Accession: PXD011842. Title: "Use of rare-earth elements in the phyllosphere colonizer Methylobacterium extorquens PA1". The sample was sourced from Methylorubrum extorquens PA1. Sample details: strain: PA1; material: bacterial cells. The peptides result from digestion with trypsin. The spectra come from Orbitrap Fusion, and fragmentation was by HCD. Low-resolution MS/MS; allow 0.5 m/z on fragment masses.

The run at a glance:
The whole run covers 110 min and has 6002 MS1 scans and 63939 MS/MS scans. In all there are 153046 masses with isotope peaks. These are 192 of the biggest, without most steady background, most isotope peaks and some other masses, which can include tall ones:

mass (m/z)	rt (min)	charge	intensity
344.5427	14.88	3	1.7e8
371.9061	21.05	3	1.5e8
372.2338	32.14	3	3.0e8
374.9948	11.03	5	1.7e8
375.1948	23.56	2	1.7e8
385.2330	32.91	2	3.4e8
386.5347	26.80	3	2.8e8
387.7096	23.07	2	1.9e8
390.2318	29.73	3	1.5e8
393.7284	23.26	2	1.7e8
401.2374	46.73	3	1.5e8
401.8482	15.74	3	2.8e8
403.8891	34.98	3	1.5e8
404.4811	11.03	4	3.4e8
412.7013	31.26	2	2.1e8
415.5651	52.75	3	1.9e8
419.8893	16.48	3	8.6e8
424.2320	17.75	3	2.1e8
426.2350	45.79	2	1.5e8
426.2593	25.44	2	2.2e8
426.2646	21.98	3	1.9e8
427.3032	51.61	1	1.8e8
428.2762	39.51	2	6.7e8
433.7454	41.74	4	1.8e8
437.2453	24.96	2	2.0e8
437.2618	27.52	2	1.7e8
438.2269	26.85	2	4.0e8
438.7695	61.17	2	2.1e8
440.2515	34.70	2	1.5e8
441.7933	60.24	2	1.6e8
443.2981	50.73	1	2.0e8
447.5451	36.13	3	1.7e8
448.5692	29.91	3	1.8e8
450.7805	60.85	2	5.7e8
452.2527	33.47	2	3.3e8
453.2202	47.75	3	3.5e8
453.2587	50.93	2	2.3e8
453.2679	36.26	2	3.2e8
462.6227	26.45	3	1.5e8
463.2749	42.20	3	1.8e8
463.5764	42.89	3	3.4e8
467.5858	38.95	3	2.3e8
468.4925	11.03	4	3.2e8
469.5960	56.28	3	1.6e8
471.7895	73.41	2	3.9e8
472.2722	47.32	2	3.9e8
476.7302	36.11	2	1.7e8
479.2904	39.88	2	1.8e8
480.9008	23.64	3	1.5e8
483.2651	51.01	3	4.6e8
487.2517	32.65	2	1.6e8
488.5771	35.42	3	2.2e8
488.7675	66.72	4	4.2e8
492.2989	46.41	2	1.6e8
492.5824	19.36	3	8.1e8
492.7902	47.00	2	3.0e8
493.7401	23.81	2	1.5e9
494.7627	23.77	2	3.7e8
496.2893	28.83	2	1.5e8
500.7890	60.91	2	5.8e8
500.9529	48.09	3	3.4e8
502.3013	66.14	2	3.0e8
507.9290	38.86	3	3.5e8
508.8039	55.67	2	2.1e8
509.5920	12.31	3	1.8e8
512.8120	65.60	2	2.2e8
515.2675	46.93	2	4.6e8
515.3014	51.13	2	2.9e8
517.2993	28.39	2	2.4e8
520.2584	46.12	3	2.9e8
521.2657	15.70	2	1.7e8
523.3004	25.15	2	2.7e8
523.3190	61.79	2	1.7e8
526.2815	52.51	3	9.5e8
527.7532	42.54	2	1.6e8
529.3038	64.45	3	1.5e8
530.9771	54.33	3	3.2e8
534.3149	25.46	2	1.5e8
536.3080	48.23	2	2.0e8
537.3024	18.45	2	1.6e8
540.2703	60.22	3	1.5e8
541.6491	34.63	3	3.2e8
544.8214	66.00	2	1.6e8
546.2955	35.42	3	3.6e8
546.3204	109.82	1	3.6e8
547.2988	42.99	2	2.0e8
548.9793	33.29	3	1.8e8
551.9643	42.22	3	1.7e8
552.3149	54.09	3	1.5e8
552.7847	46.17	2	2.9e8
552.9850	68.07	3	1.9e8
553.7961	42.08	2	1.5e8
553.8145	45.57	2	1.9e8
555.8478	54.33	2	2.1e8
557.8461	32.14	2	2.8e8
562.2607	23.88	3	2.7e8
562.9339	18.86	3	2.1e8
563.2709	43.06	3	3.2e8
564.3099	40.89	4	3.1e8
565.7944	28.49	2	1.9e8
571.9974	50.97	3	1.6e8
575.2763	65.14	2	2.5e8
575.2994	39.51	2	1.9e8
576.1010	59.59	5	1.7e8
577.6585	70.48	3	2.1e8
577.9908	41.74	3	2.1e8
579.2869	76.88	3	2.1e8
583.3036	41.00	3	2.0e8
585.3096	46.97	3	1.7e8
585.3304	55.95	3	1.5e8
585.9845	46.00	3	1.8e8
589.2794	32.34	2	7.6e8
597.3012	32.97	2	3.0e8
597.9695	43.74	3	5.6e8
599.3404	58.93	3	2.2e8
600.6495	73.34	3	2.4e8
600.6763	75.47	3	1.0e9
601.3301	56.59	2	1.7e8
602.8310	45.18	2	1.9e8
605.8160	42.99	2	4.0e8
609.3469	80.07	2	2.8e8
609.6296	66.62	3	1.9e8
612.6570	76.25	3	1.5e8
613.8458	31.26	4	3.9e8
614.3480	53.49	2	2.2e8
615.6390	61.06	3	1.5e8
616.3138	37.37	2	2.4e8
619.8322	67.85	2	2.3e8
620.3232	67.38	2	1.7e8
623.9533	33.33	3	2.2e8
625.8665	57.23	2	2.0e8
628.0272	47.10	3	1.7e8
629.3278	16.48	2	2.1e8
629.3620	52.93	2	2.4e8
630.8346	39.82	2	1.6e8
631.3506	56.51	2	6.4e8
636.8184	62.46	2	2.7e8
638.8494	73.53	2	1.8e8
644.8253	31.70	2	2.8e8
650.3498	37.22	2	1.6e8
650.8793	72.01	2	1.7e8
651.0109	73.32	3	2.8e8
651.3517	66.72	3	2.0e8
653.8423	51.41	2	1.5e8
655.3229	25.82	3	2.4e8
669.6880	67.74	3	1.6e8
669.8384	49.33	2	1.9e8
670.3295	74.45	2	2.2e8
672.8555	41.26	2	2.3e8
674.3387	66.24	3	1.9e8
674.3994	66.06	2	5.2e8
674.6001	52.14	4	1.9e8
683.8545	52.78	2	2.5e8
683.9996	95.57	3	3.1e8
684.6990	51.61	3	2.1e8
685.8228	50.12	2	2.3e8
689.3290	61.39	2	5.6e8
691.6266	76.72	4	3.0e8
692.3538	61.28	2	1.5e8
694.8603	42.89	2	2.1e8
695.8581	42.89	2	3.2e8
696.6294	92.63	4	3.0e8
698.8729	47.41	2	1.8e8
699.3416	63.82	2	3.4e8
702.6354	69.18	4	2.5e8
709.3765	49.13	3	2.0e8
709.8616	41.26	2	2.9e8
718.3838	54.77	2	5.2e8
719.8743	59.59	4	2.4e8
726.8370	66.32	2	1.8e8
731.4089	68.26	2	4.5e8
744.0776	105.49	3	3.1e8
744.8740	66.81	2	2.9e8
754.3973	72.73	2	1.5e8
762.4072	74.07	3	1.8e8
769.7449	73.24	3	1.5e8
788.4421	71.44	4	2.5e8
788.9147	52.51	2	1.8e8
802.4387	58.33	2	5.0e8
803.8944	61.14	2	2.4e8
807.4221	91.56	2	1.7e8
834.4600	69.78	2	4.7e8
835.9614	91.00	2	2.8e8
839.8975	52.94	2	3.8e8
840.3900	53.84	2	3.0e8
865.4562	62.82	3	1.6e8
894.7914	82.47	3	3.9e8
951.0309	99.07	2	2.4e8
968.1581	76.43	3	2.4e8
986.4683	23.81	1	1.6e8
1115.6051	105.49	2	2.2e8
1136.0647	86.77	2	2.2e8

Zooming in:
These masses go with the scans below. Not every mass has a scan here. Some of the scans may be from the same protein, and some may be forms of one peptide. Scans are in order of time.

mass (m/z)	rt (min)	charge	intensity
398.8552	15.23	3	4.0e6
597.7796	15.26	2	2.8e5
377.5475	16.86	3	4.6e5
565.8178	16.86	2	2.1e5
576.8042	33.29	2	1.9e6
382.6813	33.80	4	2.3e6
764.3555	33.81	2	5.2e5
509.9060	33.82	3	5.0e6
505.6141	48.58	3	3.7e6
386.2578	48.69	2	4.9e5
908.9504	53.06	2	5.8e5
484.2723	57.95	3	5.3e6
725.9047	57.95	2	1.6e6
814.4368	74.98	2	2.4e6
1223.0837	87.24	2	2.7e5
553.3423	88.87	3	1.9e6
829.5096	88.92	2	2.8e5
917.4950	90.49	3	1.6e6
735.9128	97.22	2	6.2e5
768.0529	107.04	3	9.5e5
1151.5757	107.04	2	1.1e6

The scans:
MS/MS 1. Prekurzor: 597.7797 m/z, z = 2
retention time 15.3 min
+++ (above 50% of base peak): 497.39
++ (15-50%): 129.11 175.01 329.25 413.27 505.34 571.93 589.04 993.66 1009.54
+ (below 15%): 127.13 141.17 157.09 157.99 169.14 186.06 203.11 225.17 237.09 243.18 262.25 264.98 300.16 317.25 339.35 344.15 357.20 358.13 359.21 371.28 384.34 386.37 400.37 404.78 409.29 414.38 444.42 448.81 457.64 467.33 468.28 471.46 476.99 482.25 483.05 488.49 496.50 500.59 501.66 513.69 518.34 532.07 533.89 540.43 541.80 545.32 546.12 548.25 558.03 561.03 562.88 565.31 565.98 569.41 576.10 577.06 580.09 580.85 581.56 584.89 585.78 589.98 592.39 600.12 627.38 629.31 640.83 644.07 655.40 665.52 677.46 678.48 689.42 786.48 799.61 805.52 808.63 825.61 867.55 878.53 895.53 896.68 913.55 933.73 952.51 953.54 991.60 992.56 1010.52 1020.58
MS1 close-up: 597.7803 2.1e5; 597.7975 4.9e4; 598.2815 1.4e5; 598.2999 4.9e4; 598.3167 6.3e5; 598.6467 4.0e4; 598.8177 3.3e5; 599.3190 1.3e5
Leading candidate: GKGGSMHMFSR (secure)
Source protein: Pyruvate dehydrogenase E1 component subunit alpha (pdhA, A0AAX3W968, Methylorubrum extorquens)
Marked peaks: y1 = 175.01; y3 = 409.29; y4 = 540.43; y5 = 677.46; y5^2+ = 339.35; y6 = 808.63; y6^2+ = 404.78; y7 = 895.53; y8 = 952.51; y8^2+ = 476.99; y9 = 1009.54; y9^2+ = 505.34; y10^2+ = 569.41; b2 = 186.06; b3 = 243.18; b4 = 300.16; b6 = 518.34; b7 = 655.40; b10 = 1020.58; y7-NH3 = 878.53; y9-H2O = 991.60; b2-NH3 = 169.14; prec-H2O^2+ = 589.04; y5 M+1 = 678.48; y8 M+1 = 953.54; y9-H2O M+1 = 992.56; y9 M+1 = 1010.52

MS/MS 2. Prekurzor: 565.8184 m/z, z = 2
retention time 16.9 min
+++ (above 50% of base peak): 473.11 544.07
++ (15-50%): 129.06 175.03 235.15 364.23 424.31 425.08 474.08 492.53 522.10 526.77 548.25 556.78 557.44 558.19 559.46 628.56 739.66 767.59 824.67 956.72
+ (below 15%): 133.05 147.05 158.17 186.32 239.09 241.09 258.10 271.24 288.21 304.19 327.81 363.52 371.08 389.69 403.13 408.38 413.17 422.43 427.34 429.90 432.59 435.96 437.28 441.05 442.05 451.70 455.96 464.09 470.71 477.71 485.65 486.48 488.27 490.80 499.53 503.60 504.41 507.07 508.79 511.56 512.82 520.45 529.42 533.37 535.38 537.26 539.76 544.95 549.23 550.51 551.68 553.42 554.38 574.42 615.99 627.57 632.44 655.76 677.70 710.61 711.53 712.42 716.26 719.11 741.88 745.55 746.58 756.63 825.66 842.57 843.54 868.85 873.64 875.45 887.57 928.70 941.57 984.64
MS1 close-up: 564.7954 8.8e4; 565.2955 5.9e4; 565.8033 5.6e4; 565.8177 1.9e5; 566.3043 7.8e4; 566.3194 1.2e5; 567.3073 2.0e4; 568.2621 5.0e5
Leading candidate: TRQLEQSLR (secure)
Source protein: PspA/IM30 family protein (KEC54_03655, A0AAX3WIU4, Methylorubrum extorquens)
Marked peaks: y1 = 175.03; y2 = 288.21; y4 = 503.60; y5 = 632.44; y6 = 745.55; y7 = 873.64; b4 = 499.53; b5 = 628.56; b6 = 756.63; b8 = 956.72; y4-NH3 = 486.48; prec-H2O^2+ = 556.78

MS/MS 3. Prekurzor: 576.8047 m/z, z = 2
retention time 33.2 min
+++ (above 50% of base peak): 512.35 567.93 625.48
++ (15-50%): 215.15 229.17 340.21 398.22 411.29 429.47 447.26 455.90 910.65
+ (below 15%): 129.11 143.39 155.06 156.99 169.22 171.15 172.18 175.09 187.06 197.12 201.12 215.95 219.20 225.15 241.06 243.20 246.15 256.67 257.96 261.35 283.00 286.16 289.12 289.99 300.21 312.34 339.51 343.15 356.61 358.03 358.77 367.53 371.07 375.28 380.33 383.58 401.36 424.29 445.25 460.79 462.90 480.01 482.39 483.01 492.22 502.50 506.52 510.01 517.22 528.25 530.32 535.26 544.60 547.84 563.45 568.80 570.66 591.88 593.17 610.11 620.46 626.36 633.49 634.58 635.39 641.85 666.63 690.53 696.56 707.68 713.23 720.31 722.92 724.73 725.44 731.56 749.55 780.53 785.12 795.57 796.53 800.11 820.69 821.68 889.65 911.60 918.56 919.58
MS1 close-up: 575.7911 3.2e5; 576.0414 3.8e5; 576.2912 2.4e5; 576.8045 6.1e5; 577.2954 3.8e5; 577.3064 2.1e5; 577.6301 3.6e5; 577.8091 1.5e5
Leading candidate: EIDAVIHEAR (secure)
Source protein: PspA/IM30 family protein (KEC54_03655, A0AAX3WIU4, Methylorubrum extorquens)
Marked peaks: y1 = 175.09; y2 = 246.15; y3 = 375.28; y4 = 512.35; y5 = 625.48; y6 = 724.73; y7 = 795.57; y8 = 910.65; y8^2+ = 455.90; b2 = 243.20; b4 = 429.47; b5 = 528.25; y2-NH3 = 229.17; b2-H2O = 225.15; b3-H2O = 340.21; b4-H2O = 411.29; a2 = 215.15; a4 = 401.36; prec-H2O^2+ = 567.93; y5 M+1 = 626.36; y7 M+1 = 796.53; y8 M+1 = 911.60

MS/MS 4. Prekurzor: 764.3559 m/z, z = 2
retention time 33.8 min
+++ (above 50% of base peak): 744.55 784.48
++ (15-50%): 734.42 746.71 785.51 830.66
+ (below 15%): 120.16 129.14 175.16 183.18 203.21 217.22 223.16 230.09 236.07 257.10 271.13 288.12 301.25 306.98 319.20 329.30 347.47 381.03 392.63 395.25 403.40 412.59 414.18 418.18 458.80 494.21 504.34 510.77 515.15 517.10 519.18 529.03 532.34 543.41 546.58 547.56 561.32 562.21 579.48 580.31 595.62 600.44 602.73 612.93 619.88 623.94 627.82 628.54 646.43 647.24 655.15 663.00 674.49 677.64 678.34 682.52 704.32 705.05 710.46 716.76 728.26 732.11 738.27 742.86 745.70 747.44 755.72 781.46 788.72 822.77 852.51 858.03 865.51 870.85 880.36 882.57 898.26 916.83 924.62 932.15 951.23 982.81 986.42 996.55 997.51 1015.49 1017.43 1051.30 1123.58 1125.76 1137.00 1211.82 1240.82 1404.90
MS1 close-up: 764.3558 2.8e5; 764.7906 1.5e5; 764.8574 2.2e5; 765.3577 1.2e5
Leading candidate: MRDEHDPIEMVR (secure)
Source protein: Pyruvate dehydrogenase E1 component subunit alpha (pdhA, A0AAX3W968, Methylorubrum extorquens)
Marked peaks: y1 = 175.16; y6 = 744.55; y8 = 996.55; y9 = 1125.76; y10 = 1240.82; b2 = 288.12; b3 = 403.40; b4 = 532.34; b6 = 784.48; b9 = 1123.58; b2-NH3 = 271.13; a4 = 504.34; prec-H2O^2+ = 755.72; y6 M+1 = 745.70; b6 M+1 = 785.51; y8 M+1 = 997.51

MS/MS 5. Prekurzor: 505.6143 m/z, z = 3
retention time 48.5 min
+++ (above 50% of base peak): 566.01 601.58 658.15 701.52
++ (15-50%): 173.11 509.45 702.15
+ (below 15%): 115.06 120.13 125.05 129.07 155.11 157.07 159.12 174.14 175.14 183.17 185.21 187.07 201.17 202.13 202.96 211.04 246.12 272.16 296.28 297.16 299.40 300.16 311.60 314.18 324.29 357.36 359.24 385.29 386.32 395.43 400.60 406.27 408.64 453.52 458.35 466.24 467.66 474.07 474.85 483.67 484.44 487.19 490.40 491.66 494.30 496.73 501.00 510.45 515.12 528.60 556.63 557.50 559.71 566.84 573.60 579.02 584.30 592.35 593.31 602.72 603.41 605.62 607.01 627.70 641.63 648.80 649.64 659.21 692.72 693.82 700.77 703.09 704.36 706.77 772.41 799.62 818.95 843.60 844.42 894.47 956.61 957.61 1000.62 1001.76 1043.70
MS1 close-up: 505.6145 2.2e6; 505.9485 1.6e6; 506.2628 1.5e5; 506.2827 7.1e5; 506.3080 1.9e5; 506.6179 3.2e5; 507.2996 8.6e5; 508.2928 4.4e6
Leading candidate: LSLALSNGREDLAR (secure)
Source protein: PspA/IM30 family protein (KEC54_03655, A0AAX3WIU4, Methylorubrum extorquens)
Marked peaks: y1 = 175.14; y3 = 359.24; y9^2+ = 509.45; y10^2+ = 566.01; y11^2+ = 601.58; y12^2+ = 658.15; y13^2+ = 701.52; b2 = 201.17; b3 = 314.18; b4 = 385.29; y1-H2O = 157.07; y11-H2O^2+ = 592.35; b3-H2O = 296.28; a2 = 173.11

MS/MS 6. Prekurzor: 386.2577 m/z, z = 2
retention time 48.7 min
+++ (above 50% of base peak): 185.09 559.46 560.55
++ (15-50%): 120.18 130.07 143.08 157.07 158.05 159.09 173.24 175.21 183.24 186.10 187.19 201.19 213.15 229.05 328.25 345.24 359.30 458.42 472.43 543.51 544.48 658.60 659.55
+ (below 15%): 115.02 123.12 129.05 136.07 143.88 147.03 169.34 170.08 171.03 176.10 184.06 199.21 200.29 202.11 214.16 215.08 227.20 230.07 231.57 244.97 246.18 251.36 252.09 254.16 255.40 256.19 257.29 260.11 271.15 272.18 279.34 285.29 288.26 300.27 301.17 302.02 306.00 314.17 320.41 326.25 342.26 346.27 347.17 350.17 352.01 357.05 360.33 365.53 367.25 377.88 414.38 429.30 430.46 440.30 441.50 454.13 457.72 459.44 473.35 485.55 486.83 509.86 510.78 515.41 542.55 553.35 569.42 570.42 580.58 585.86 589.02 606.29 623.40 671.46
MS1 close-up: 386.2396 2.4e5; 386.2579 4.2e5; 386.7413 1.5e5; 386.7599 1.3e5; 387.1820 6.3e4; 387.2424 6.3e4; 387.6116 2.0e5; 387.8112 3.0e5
Leading candidate: LVTLGIR (probable)
Source protein: PspA/IM30 family protein (KEC54_03655, A0AAX3WIU4, Methylorubrum extorquens)
Marked peaks: y1 = 175.21; y2 = 288.26; y3 = 345.24; y4 = 458.42; y5 = 559.46; y6 = 658.60; b2 = 213.15; y3-NH3 = 328.25; y4 M+1 = 459.44

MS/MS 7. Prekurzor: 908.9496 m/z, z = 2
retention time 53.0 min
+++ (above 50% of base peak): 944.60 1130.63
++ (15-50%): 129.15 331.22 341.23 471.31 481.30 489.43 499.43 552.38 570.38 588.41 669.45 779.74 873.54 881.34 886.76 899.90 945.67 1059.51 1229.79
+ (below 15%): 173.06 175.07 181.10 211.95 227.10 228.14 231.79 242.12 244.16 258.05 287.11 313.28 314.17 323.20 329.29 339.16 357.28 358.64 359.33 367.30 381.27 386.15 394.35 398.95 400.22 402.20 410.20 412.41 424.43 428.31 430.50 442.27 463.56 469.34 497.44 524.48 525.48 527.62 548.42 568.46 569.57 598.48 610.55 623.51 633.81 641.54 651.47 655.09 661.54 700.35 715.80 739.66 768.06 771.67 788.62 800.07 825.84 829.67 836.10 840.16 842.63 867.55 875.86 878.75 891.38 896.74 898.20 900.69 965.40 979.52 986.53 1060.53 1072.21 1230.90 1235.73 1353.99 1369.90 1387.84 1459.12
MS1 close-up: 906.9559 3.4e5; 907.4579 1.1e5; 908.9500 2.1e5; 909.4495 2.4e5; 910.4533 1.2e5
Leading candidate: VTGTASAVADPSVEELDR (secure)
Source protein: PspA/IM30 family protein (KEC54_03655, A0AAX3WIU4, Methylorubrum extorquens)
Marked peaks: y1 = 175.07; y5 = 661.54; y8 = 944.60; y9 = 1059.51; y10 = 1130.63; y11 = 1229.79; y13 = 1387.84; b4 = 359.33; b7 = 588.41; b10 = 873.54; y15-H2O^2+ = 771.67; b4-H2O = 341.23; b6-H2O = 499.43; b7-H2O = 570.38; b8-H2O = 669.45; a4 = 331.22; a6 = 489.43; prec-H2O^2+ = 899.90; y8 M+1 = 945.67; y9 M+1 = 1060.53; y11 M+1 = 1230.90

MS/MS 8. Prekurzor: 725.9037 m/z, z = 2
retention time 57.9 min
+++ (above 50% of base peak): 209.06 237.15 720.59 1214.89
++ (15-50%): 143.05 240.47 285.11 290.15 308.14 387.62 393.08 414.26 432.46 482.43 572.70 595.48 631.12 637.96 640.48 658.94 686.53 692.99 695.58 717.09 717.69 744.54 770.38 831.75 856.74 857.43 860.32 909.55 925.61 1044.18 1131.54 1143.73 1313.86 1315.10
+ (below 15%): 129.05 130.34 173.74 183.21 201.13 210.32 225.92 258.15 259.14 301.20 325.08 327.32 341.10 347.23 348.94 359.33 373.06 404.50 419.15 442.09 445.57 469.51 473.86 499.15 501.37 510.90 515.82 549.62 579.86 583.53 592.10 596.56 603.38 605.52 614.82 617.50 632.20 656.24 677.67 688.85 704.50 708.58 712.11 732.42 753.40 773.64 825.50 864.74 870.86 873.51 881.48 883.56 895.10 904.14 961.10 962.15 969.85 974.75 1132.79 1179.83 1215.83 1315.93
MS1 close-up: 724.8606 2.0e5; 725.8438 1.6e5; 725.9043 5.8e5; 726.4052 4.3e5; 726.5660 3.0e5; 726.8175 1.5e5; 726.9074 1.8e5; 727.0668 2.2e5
Leading candidate: HVASSLSEILAAPR (secure)
Source protein: Uncharacterized protein (KEC54_04420, A0A1P8QKE1, Methylorubrum extorquens)
Marked peaks: y4 = 414.26; y6 = 640.48; y8 = 856.74; y9 = 969.85; y11 = 1143.73; y12 = 1214.89; y13 = 1313.86; b2 = 237.15; b3 = 308.14; b5 = 482.43; b6 = 595.48; b12 = 1179.83; b3-H2O = 290.15; a2 = 209.06; prec-H2O^2+ = 717.09; b6 M+1 = 596.56; y12 M+1 = 1215.83

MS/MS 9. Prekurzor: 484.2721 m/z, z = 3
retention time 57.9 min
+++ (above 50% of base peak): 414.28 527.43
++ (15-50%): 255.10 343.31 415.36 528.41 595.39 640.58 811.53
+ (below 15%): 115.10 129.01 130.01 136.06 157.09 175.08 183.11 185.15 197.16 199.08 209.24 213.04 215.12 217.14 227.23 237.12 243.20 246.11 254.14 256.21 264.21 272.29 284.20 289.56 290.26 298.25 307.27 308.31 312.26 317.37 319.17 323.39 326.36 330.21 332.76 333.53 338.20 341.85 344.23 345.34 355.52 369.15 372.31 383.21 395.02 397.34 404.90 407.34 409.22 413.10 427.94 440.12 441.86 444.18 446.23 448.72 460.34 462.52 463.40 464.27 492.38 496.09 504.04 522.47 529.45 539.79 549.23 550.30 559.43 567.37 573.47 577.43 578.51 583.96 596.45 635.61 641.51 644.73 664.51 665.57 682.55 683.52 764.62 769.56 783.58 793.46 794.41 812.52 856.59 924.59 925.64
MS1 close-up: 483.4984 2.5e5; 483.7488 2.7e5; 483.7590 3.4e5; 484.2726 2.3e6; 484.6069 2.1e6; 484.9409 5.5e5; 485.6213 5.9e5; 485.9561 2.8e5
The same neutral mass as scan 8, in a different charge state and at about the same time. Shared peaks include that scan's b2, b6, y4, y6 and y8.
Leading candidate: HVASSLSEILAAPR (secure)
Source protein: Uncharacterized protein (KEC54_04420, A0A1P8QKE1, Methylorubrum extorquens)
Marked peaks: y1 = 175.08; y2 = 272.29; y3 = 343.31; y4 = 414.28; y5 = 527.43; y6 = 640.58; y7 = 769.56; y8 = 856.59; b2 = 237.12; b6 = 595.39; b7 = 682.55; b8 = 811.53; b9 = 924.59; b3-H2O = 290.26; b5-H2O = 464.27; b6-H2O = 577.43; b7-H2O = 664.51; b7-H2O^2+ = 332.76; b8-H2O = 793.46; a2 = 209.24; y4-NH3 or b8-H2O^2+ = 397.34; y4 M+1 = 415.36; y5 M+1 = 528.41; b6-H2O M+1 = 578.51; b6 M+1 = 596.45; y6 M+1 = 641.51; b7-H2O M+1 = 665.57; b7 M+1 = 683.52; b8-H2O M+1 = 794.41; b8 M+1 = 812.52; b9 M+1 = 925.64

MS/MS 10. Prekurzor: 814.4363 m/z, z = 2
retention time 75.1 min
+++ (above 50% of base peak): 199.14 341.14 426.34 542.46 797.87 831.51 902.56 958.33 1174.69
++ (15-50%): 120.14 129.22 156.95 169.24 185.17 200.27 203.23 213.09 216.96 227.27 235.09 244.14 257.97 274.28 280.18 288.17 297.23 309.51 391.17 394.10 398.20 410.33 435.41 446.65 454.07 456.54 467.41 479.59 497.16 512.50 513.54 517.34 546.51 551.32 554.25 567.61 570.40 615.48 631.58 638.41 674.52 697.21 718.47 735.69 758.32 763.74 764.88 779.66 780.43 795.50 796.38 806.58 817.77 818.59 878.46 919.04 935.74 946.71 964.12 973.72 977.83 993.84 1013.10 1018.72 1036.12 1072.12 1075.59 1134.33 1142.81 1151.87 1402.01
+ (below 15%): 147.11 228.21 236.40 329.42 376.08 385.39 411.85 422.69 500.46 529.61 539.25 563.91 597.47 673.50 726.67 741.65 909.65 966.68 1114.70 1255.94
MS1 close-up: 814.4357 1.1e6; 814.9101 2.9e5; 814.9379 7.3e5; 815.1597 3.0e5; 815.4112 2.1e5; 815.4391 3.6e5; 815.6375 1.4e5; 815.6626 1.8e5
Leading candidate: IIGGLSNAALEAVEDR (secure)
Source protein: PspA/IM30 family protein (KEC54_03655, A0AAX3WIU4, Methylorubrum extorquens)
Marked peaks: y6 = 718.47; y7 = 831.51; y8 = 902.56; y9 = 973.72; y11 = 1174.69; y15^2+ = 758.32; b2 = 227.27; b4 = 341.14; b8 = 726.67; b7-NH3 = 638.41; b9-NH3 = 780.43; a2 = 199.14; a5 = 426.34

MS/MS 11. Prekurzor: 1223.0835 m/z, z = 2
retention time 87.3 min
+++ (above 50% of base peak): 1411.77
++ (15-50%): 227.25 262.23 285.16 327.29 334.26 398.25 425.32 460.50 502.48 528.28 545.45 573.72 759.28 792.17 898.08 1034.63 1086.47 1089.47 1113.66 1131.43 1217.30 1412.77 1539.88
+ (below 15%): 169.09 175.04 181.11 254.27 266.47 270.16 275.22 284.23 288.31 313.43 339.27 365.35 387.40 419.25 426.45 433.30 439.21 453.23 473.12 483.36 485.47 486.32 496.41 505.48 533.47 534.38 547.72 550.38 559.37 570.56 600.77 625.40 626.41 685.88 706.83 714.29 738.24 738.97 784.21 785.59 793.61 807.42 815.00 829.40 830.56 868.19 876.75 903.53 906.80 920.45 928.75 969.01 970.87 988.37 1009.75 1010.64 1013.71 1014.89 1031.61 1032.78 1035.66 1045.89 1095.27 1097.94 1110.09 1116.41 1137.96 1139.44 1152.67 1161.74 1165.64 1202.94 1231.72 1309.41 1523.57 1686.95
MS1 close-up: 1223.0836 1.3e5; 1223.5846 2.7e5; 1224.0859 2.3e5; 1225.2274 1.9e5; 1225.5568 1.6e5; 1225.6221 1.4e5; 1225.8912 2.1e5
Leading candidate: LLAGAFGEFQPLDSGTSEEAYSR (secure)
Source protein: Flagellar motor protein MotB (Modular protein) (TK0001_3509, A0A2N9ARY2, Methylorubrum extorquens)
Marked peaks: y1 = 175.04; y2 = 262.23; y3 = 425.32; y4 = 496.41; y5 = 625.40; y10 = 1086.47; y13 = 1411.77; y14 = 1539.88; y15 = 1686.95; y18^2+ = 1010.64; y21^2+ = 1110.09; b2 = 227.25; b8 = 759.28; b9 = 906.80; b10 = 1034.63; b11-H2O = 1113.66; a3 = 270.16; a4 = 327.29; a5 = 398.25; a6 = 545.45; b10 M+1 = 1035.66; y13 M+1 = 1412.77

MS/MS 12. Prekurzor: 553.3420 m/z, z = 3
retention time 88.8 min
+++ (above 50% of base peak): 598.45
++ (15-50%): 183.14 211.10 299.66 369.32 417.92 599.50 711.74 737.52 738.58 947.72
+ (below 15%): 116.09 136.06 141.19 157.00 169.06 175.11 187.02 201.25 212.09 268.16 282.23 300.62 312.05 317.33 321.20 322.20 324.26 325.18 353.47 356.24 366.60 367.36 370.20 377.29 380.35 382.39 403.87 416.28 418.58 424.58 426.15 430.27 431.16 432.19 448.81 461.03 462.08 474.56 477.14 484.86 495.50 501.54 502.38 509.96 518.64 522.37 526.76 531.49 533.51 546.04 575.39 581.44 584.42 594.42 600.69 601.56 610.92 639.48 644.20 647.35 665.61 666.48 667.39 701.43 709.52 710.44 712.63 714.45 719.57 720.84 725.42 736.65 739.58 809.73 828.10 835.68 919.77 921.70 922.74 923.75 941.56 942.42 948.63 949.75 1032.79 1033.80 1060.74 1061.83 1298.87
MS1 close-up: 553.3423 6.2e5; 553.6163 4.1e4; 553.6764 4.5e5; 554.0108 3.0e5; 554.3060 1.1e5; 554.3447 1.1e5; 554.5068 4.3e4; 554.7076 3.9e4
Leading candidate: DRPALLAPLLPAIAAR (secure)
Source protein: Flagellar motor protein MotB (Modular protein) (TK0001_3509, A0A2N9ARY2, Methylorubrum extorquens)
Marked peaks: y1 = 175.11; y3 = 317.33; y4 = 430.27; y5 = 501.54; y6 = 598.45; y6^2+ = 299.66; y7 = 711.74; y9 = 921.70; b3 = 369.32; b6 = 666.48; b7 = 737.52; b8^2+ = 417.92; b9 = 947.72; b9^2+ = 474.56; b10 = 1060.74; a7 = 709.52; b3 M+1 = 370.20; y4 M+1 = 431.16; y5 M+1 = 502.38; y6 M+1 = 599.50; y7 M+1 = 712.63; b7 M+1 = 738.58; b9 M+1 = 948.63; b10 M+1 = 1061.83

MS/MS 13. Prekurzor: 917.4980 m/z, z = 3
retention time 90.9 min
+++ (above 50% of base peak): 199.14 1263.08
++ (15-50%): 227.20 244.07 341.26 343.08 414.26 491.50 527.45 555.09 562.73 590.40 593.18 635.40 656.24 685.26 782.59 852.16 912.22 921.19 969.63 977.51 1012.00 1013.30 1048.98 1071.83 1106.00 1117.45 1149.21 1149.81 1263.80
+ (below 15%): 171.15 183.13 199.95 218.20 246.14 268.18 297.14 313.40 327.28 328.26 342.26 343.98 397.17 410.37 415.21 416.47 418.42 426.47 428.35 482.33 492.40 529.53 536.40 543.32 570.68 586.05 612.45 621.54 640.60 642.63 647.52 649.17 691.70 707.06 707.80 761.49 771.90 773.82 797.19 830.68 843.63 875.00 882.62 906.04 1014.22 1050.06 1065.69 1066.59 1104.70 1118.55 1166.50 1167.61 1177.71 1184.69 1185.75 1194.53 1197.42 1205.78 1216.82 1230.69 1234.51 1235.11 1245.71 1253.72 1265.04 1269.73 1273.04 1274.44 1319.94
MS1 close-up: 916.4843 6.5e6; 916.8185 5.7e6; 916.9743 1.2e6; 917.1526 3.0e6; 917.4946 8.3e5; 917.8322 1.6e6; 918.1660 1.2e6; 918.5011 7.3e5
Leading candidate: IIGGLSNAALEAVEDRNGLAVAEQALR (secure)
Source protein: PspA/IM30 family protein (KEC54_03655, A0AAX3WIU4, Methylorubrum extorquens)
Marked peaks: y13^2+ = 707.06; y17^2+ = 921.19; y18^2+ = 977.51; y19^2+ = 1013.30; y21^2+ = 1106.00; y22^2+ = 1149.21; y23^2+ = 1205.78; y24^2+ = 1234.51; y25^2+ = 1263.08; b2 = 227.20; b4 = 341.26; a2 = 199.14

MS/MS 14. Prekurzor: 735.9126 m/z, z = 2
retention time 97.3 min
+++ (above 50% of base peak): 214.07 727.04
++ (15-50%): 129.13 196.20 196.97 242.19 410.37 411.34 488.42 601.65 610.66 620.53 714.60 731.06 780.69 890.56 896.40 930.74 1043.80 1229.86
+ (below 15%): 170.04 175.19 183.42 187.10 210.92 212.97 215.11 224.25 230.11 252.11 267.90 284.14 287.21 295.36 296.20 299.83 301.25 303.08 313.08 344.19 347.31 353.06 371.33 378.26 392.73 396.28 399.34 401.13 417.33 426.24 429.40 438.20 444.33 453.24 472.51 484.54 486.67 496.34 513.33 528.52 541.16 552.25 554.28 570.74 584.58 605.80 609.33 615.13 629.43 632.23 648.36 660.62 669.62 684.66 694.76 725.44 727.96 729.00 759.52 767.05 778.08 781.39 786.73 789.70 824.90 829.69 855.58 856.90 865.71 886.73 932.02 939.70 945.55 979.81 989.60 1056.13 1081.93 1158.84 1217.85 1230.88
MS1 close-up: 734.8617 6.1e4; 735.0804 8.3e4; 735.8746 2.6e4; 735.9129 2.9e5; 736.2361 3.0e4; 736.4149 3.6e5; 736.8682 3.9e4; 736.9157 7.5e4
Leading candidate: QIADLTDLLALER (secure)
Source protein: Flagellar motor protein MotB (Modular protein) (TK0001_3509, A0A2N9ARY2, Methylorubrum extorquens)
Marked peaks: y1 = 175.19; y3 = 417.33; y4 = 488.42; y5 = 601.65; y6 = 714.60; y7 = 829.69; y8 = 930.74; y9 = 1043.80; y10 = 1158.84; y11 = 1229.86; b2 = 242.19; y2-NH3 = 287.21; y5-NH3 = 584.58; b2-H2O = 224.25; b3-H2O = 295.36; b4-H2O = 410.37; b4-NH3 = 411.34; prec-H2O^2+ = 727.04; y11 M+1 = 1230.88

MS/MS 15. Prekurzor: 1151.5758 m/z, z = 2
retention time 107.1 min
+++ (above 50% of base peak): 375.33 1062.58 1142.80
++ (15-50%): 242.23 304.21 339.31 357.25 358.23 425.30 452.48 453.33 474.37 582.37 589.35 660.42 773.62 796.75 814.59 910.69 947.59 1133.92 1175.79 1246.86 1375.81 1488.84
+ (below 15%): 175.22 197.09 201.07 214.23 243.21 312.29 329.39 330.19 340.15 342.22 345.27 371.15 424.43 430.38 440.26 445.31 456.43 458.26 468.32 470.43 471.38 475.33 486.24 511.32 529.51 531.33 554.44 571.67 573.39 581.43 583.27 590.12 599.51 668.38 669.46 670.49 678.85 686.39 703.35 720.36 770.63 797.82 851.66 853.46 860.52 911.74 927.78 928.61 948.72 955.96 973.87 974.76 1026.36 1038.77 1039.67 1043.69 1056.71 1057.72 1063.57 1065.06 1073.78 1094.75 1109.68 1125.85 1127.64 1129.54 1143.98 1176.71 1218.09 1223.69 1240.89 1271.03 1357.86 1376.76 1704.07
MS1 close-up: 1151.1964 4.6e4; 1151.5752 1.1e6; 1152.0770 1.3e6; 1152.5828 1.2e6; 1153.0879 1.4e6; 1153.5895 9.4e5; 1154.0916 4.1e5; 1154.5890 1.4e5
Leading candidate: QLDLESQIEAIDSSLADVAER (secure)
Source protein: PspA/IM30 family protein (KEC54_03655, A0AAX3WIU4, Methylorubrum extorquens)
Marked peaks: y1 = 175.22; y2 = 304.21; y3 = 375.33; y4 = 474.37; y5 = 589.35; y6 = 660.42; y7 = 773.62; y8 = 860.52; y9 = 947.59; y10 = 1062.58; y11 = 1175.79; y12 = 1246.86; y13 = 1375.81; y14 = 1488.84; y16 = 1704.07; b2 = 242.23; b3 = 357.25; b4 = 470.43; b5 = 599.51; b6 = 686.39; b7 = 814.59; b9 = 1056.71; b10 = 1127.64; y4-H2O = 456.43; y13-H2O = 1357.86; b3-H2O = 339.31; b4-H2O = 452.48; b4-NH3 = 453.33; b5-H2O = 581.43; b5-NH3 = 582.37; b6-H2O = 668.38; b8-NH3 = 910.69; b10-H2O = 1109.68; b11-NH3 = 1223.69; a2 = 214.23; a3 = 329.39; prec-H2O^2+ = 1142.80; y4 M+1 = 475.33; b5-NH3 M+1 = 583.27; b8-NH3 M+1 = 911.74; y9 M+1 = 948.72; y10 M+1 = 1063.57; y11 M+1 = 1176.71; y13 M+1 = 1376.76

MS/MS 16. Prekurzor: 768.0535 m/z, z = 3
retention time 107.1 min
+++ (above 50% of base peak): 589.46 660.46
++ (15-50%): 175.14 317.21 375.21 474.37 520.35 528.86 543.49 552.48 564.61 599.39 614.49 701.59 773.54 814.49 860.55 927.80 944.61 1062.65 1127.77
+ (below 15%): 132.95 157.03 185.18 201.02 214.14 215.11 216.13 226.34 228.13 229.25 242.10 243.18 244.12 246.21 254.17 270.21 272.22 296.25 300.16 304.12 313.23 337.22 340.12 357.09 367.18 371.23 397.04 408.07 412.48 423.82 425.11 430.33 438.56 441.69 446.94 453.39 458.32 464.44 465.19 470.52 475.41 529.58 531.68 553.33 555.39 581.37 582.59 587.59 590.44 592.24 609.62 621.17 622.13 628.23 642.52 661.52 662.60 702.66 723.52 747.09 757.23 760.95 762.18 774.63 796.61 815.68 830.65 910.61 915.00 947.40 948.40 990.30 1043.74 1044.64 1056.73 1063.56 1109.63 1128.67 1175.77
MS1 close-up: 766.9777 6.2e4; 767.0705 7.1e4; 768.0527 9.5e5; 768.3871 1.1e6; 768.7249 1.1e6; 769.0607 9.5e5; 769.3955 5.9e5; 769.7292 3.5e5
The same neutral mass as scan 15, in a different charge state and at about the same time. Recurring here: that scan's y3, y4, y5, y6, y7, y8, y10 and y11.
Leading candidate: QLDLESQIEAIDSSLADVAER (secure)
Source protein: PspA/IM30 family protein (KEC54_03655, A0AAX3WIU4, Methylorubrum extorquens)
Marked peaks: y1 = 175.14; y2 = 304.12; y3 = 375.21; y4 = 474.37; y5 = 589.46; y6 = 660.46; y7 = 773.54; y8 = 860.55; y10 = 1062.65; y11 = 1175.77; b5 = 599.39; b7 = 814.49; b9 = 1056.73; b9^2+ = 528.86; b10 = 1127.77; b10^2+ = 564.61; y6-H2O = 642.52; b4-NH3 = 453.39; b5-H2O = 581.37; b8-NH3 = 910.61; b10-H2O = 1109.63; b10-H2O^2+ = 555.39; prec-H2O^3+ = 762.18; y4 M+1 = 475.41; y5 M+1 = 590.44; y6 M+1 = 661.52; y7 M+1 = 774.63; b7 M+1 = 815.68; b10 M+1 = 1128.67

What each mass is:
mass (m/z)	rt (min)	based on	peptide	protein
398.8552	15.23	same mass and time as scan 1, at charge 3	GKGGSMHMFSR	pdhA
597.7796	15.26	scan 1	GKGGSMHMFSR	pdhA
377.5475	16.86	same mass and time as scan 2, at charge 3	TRQLEQSLR	PspA/IM30 family protein (A0AAX3WIU4)
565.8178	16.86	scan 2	TRQLEQSLR	PspA/IM30 family protein (A0AAX3WIU4)
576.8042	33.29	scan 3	EIDAVIHEAR	PspA/IM30 family protein (A0AAX3WIU4)
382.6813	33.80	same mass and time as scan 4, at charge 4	MRDEHDPIEMVR	pdhA
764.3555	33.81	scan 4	MRDEHDPIEMVR	pdhA
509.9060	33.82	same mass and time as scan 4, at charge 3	MRDEHDPIEMVR	pdhA
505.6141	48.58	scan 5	LSLALSNGREDLAR	PspA/IM30 family protein (A0AAX3WIU4)
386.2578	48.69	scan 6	LVTLGIR	PspA/IM30 family protein (A0AAX3WIU4)
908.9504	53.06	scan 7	VTGTASAVADPSVEELDR	PspA/IM30 family protein (A0AAX3WIU4)
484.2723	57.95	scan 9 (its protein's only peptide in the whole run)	HVASSLSEILAAPR	Uncharacterized protein (A0A1P8QKE1) (rests on one peptide)
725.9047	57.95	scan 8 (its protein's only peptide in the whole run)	HVASSLSEILAAPR	Uncharacterized protein (A0A1P8QKE1) (rests on one peptide)
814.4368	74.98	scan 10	IIGGLSNAALEAVEDR	PspA/IM30 family protein (A0AAX3WIU4)
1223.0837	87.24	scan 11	LLAGAFGEFQPLDSGTSEEAYSR	Flagellar motor protein MotB (Modular protein) (A0A2N9ARY2)
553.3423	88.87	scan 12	DRPALLAPLLPAIAAR	Flagellar motor protein MotB (Modular protein) (A0A2N9ARY2)
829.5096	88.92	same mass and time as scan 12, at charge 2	DRPALLAPLLPAIAAR	Flagellar motor protein MotB (Modular protein) (A0A2N9ARY2)
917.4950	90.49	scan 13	IIGGLSNAALEAVEDRNGLAVAEQALR	PspA/IM30 family protein (A0AAX3WIU4)
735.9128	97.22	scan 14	QIADLTDLLALER	Flagellar motor protein MotB (Modular protein) (A0A2N9ARY2)
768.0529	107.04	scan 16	QLDLESQIEAIDSSLADVAER	PspA/IM30 family protein (A0AAX3WIU4)
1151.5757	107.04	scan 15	QLDLESQIEAIDSSLADVAER	PspA/IM30 family protein (A0AAX3WIU4)

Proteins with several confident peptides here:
- Scans 1 and 4: 2 peptides of Pyruvate dehydrogenase E1 component subunit alpha (pdhA, A0AAX3W968, Methylorubrum extorquens). These scans cover residues 120-130 and 285-296 of its 349 residues.
- Scans 2, 3, 5, 6, 7, 10, 13, 15 and 16: 8 peptides of PspA/IM30 family protein (KEC54_03655, A0AAX3WIU4, Methylorubrum extorquens). These scans cover residues 73-79, 176-212, 243-256, 262-282, 329-337 and 342-359 of its 379 residues.
- Scans 11, 12 and 14: 3 peptides of Flagellar motor protein MotB (Modular protein) (TK0001_3509, A0A2N9ARY2, Methylorubrum extorquens). These scans cover residues 91-106, 393-405 and 637-659 of its 670 residues.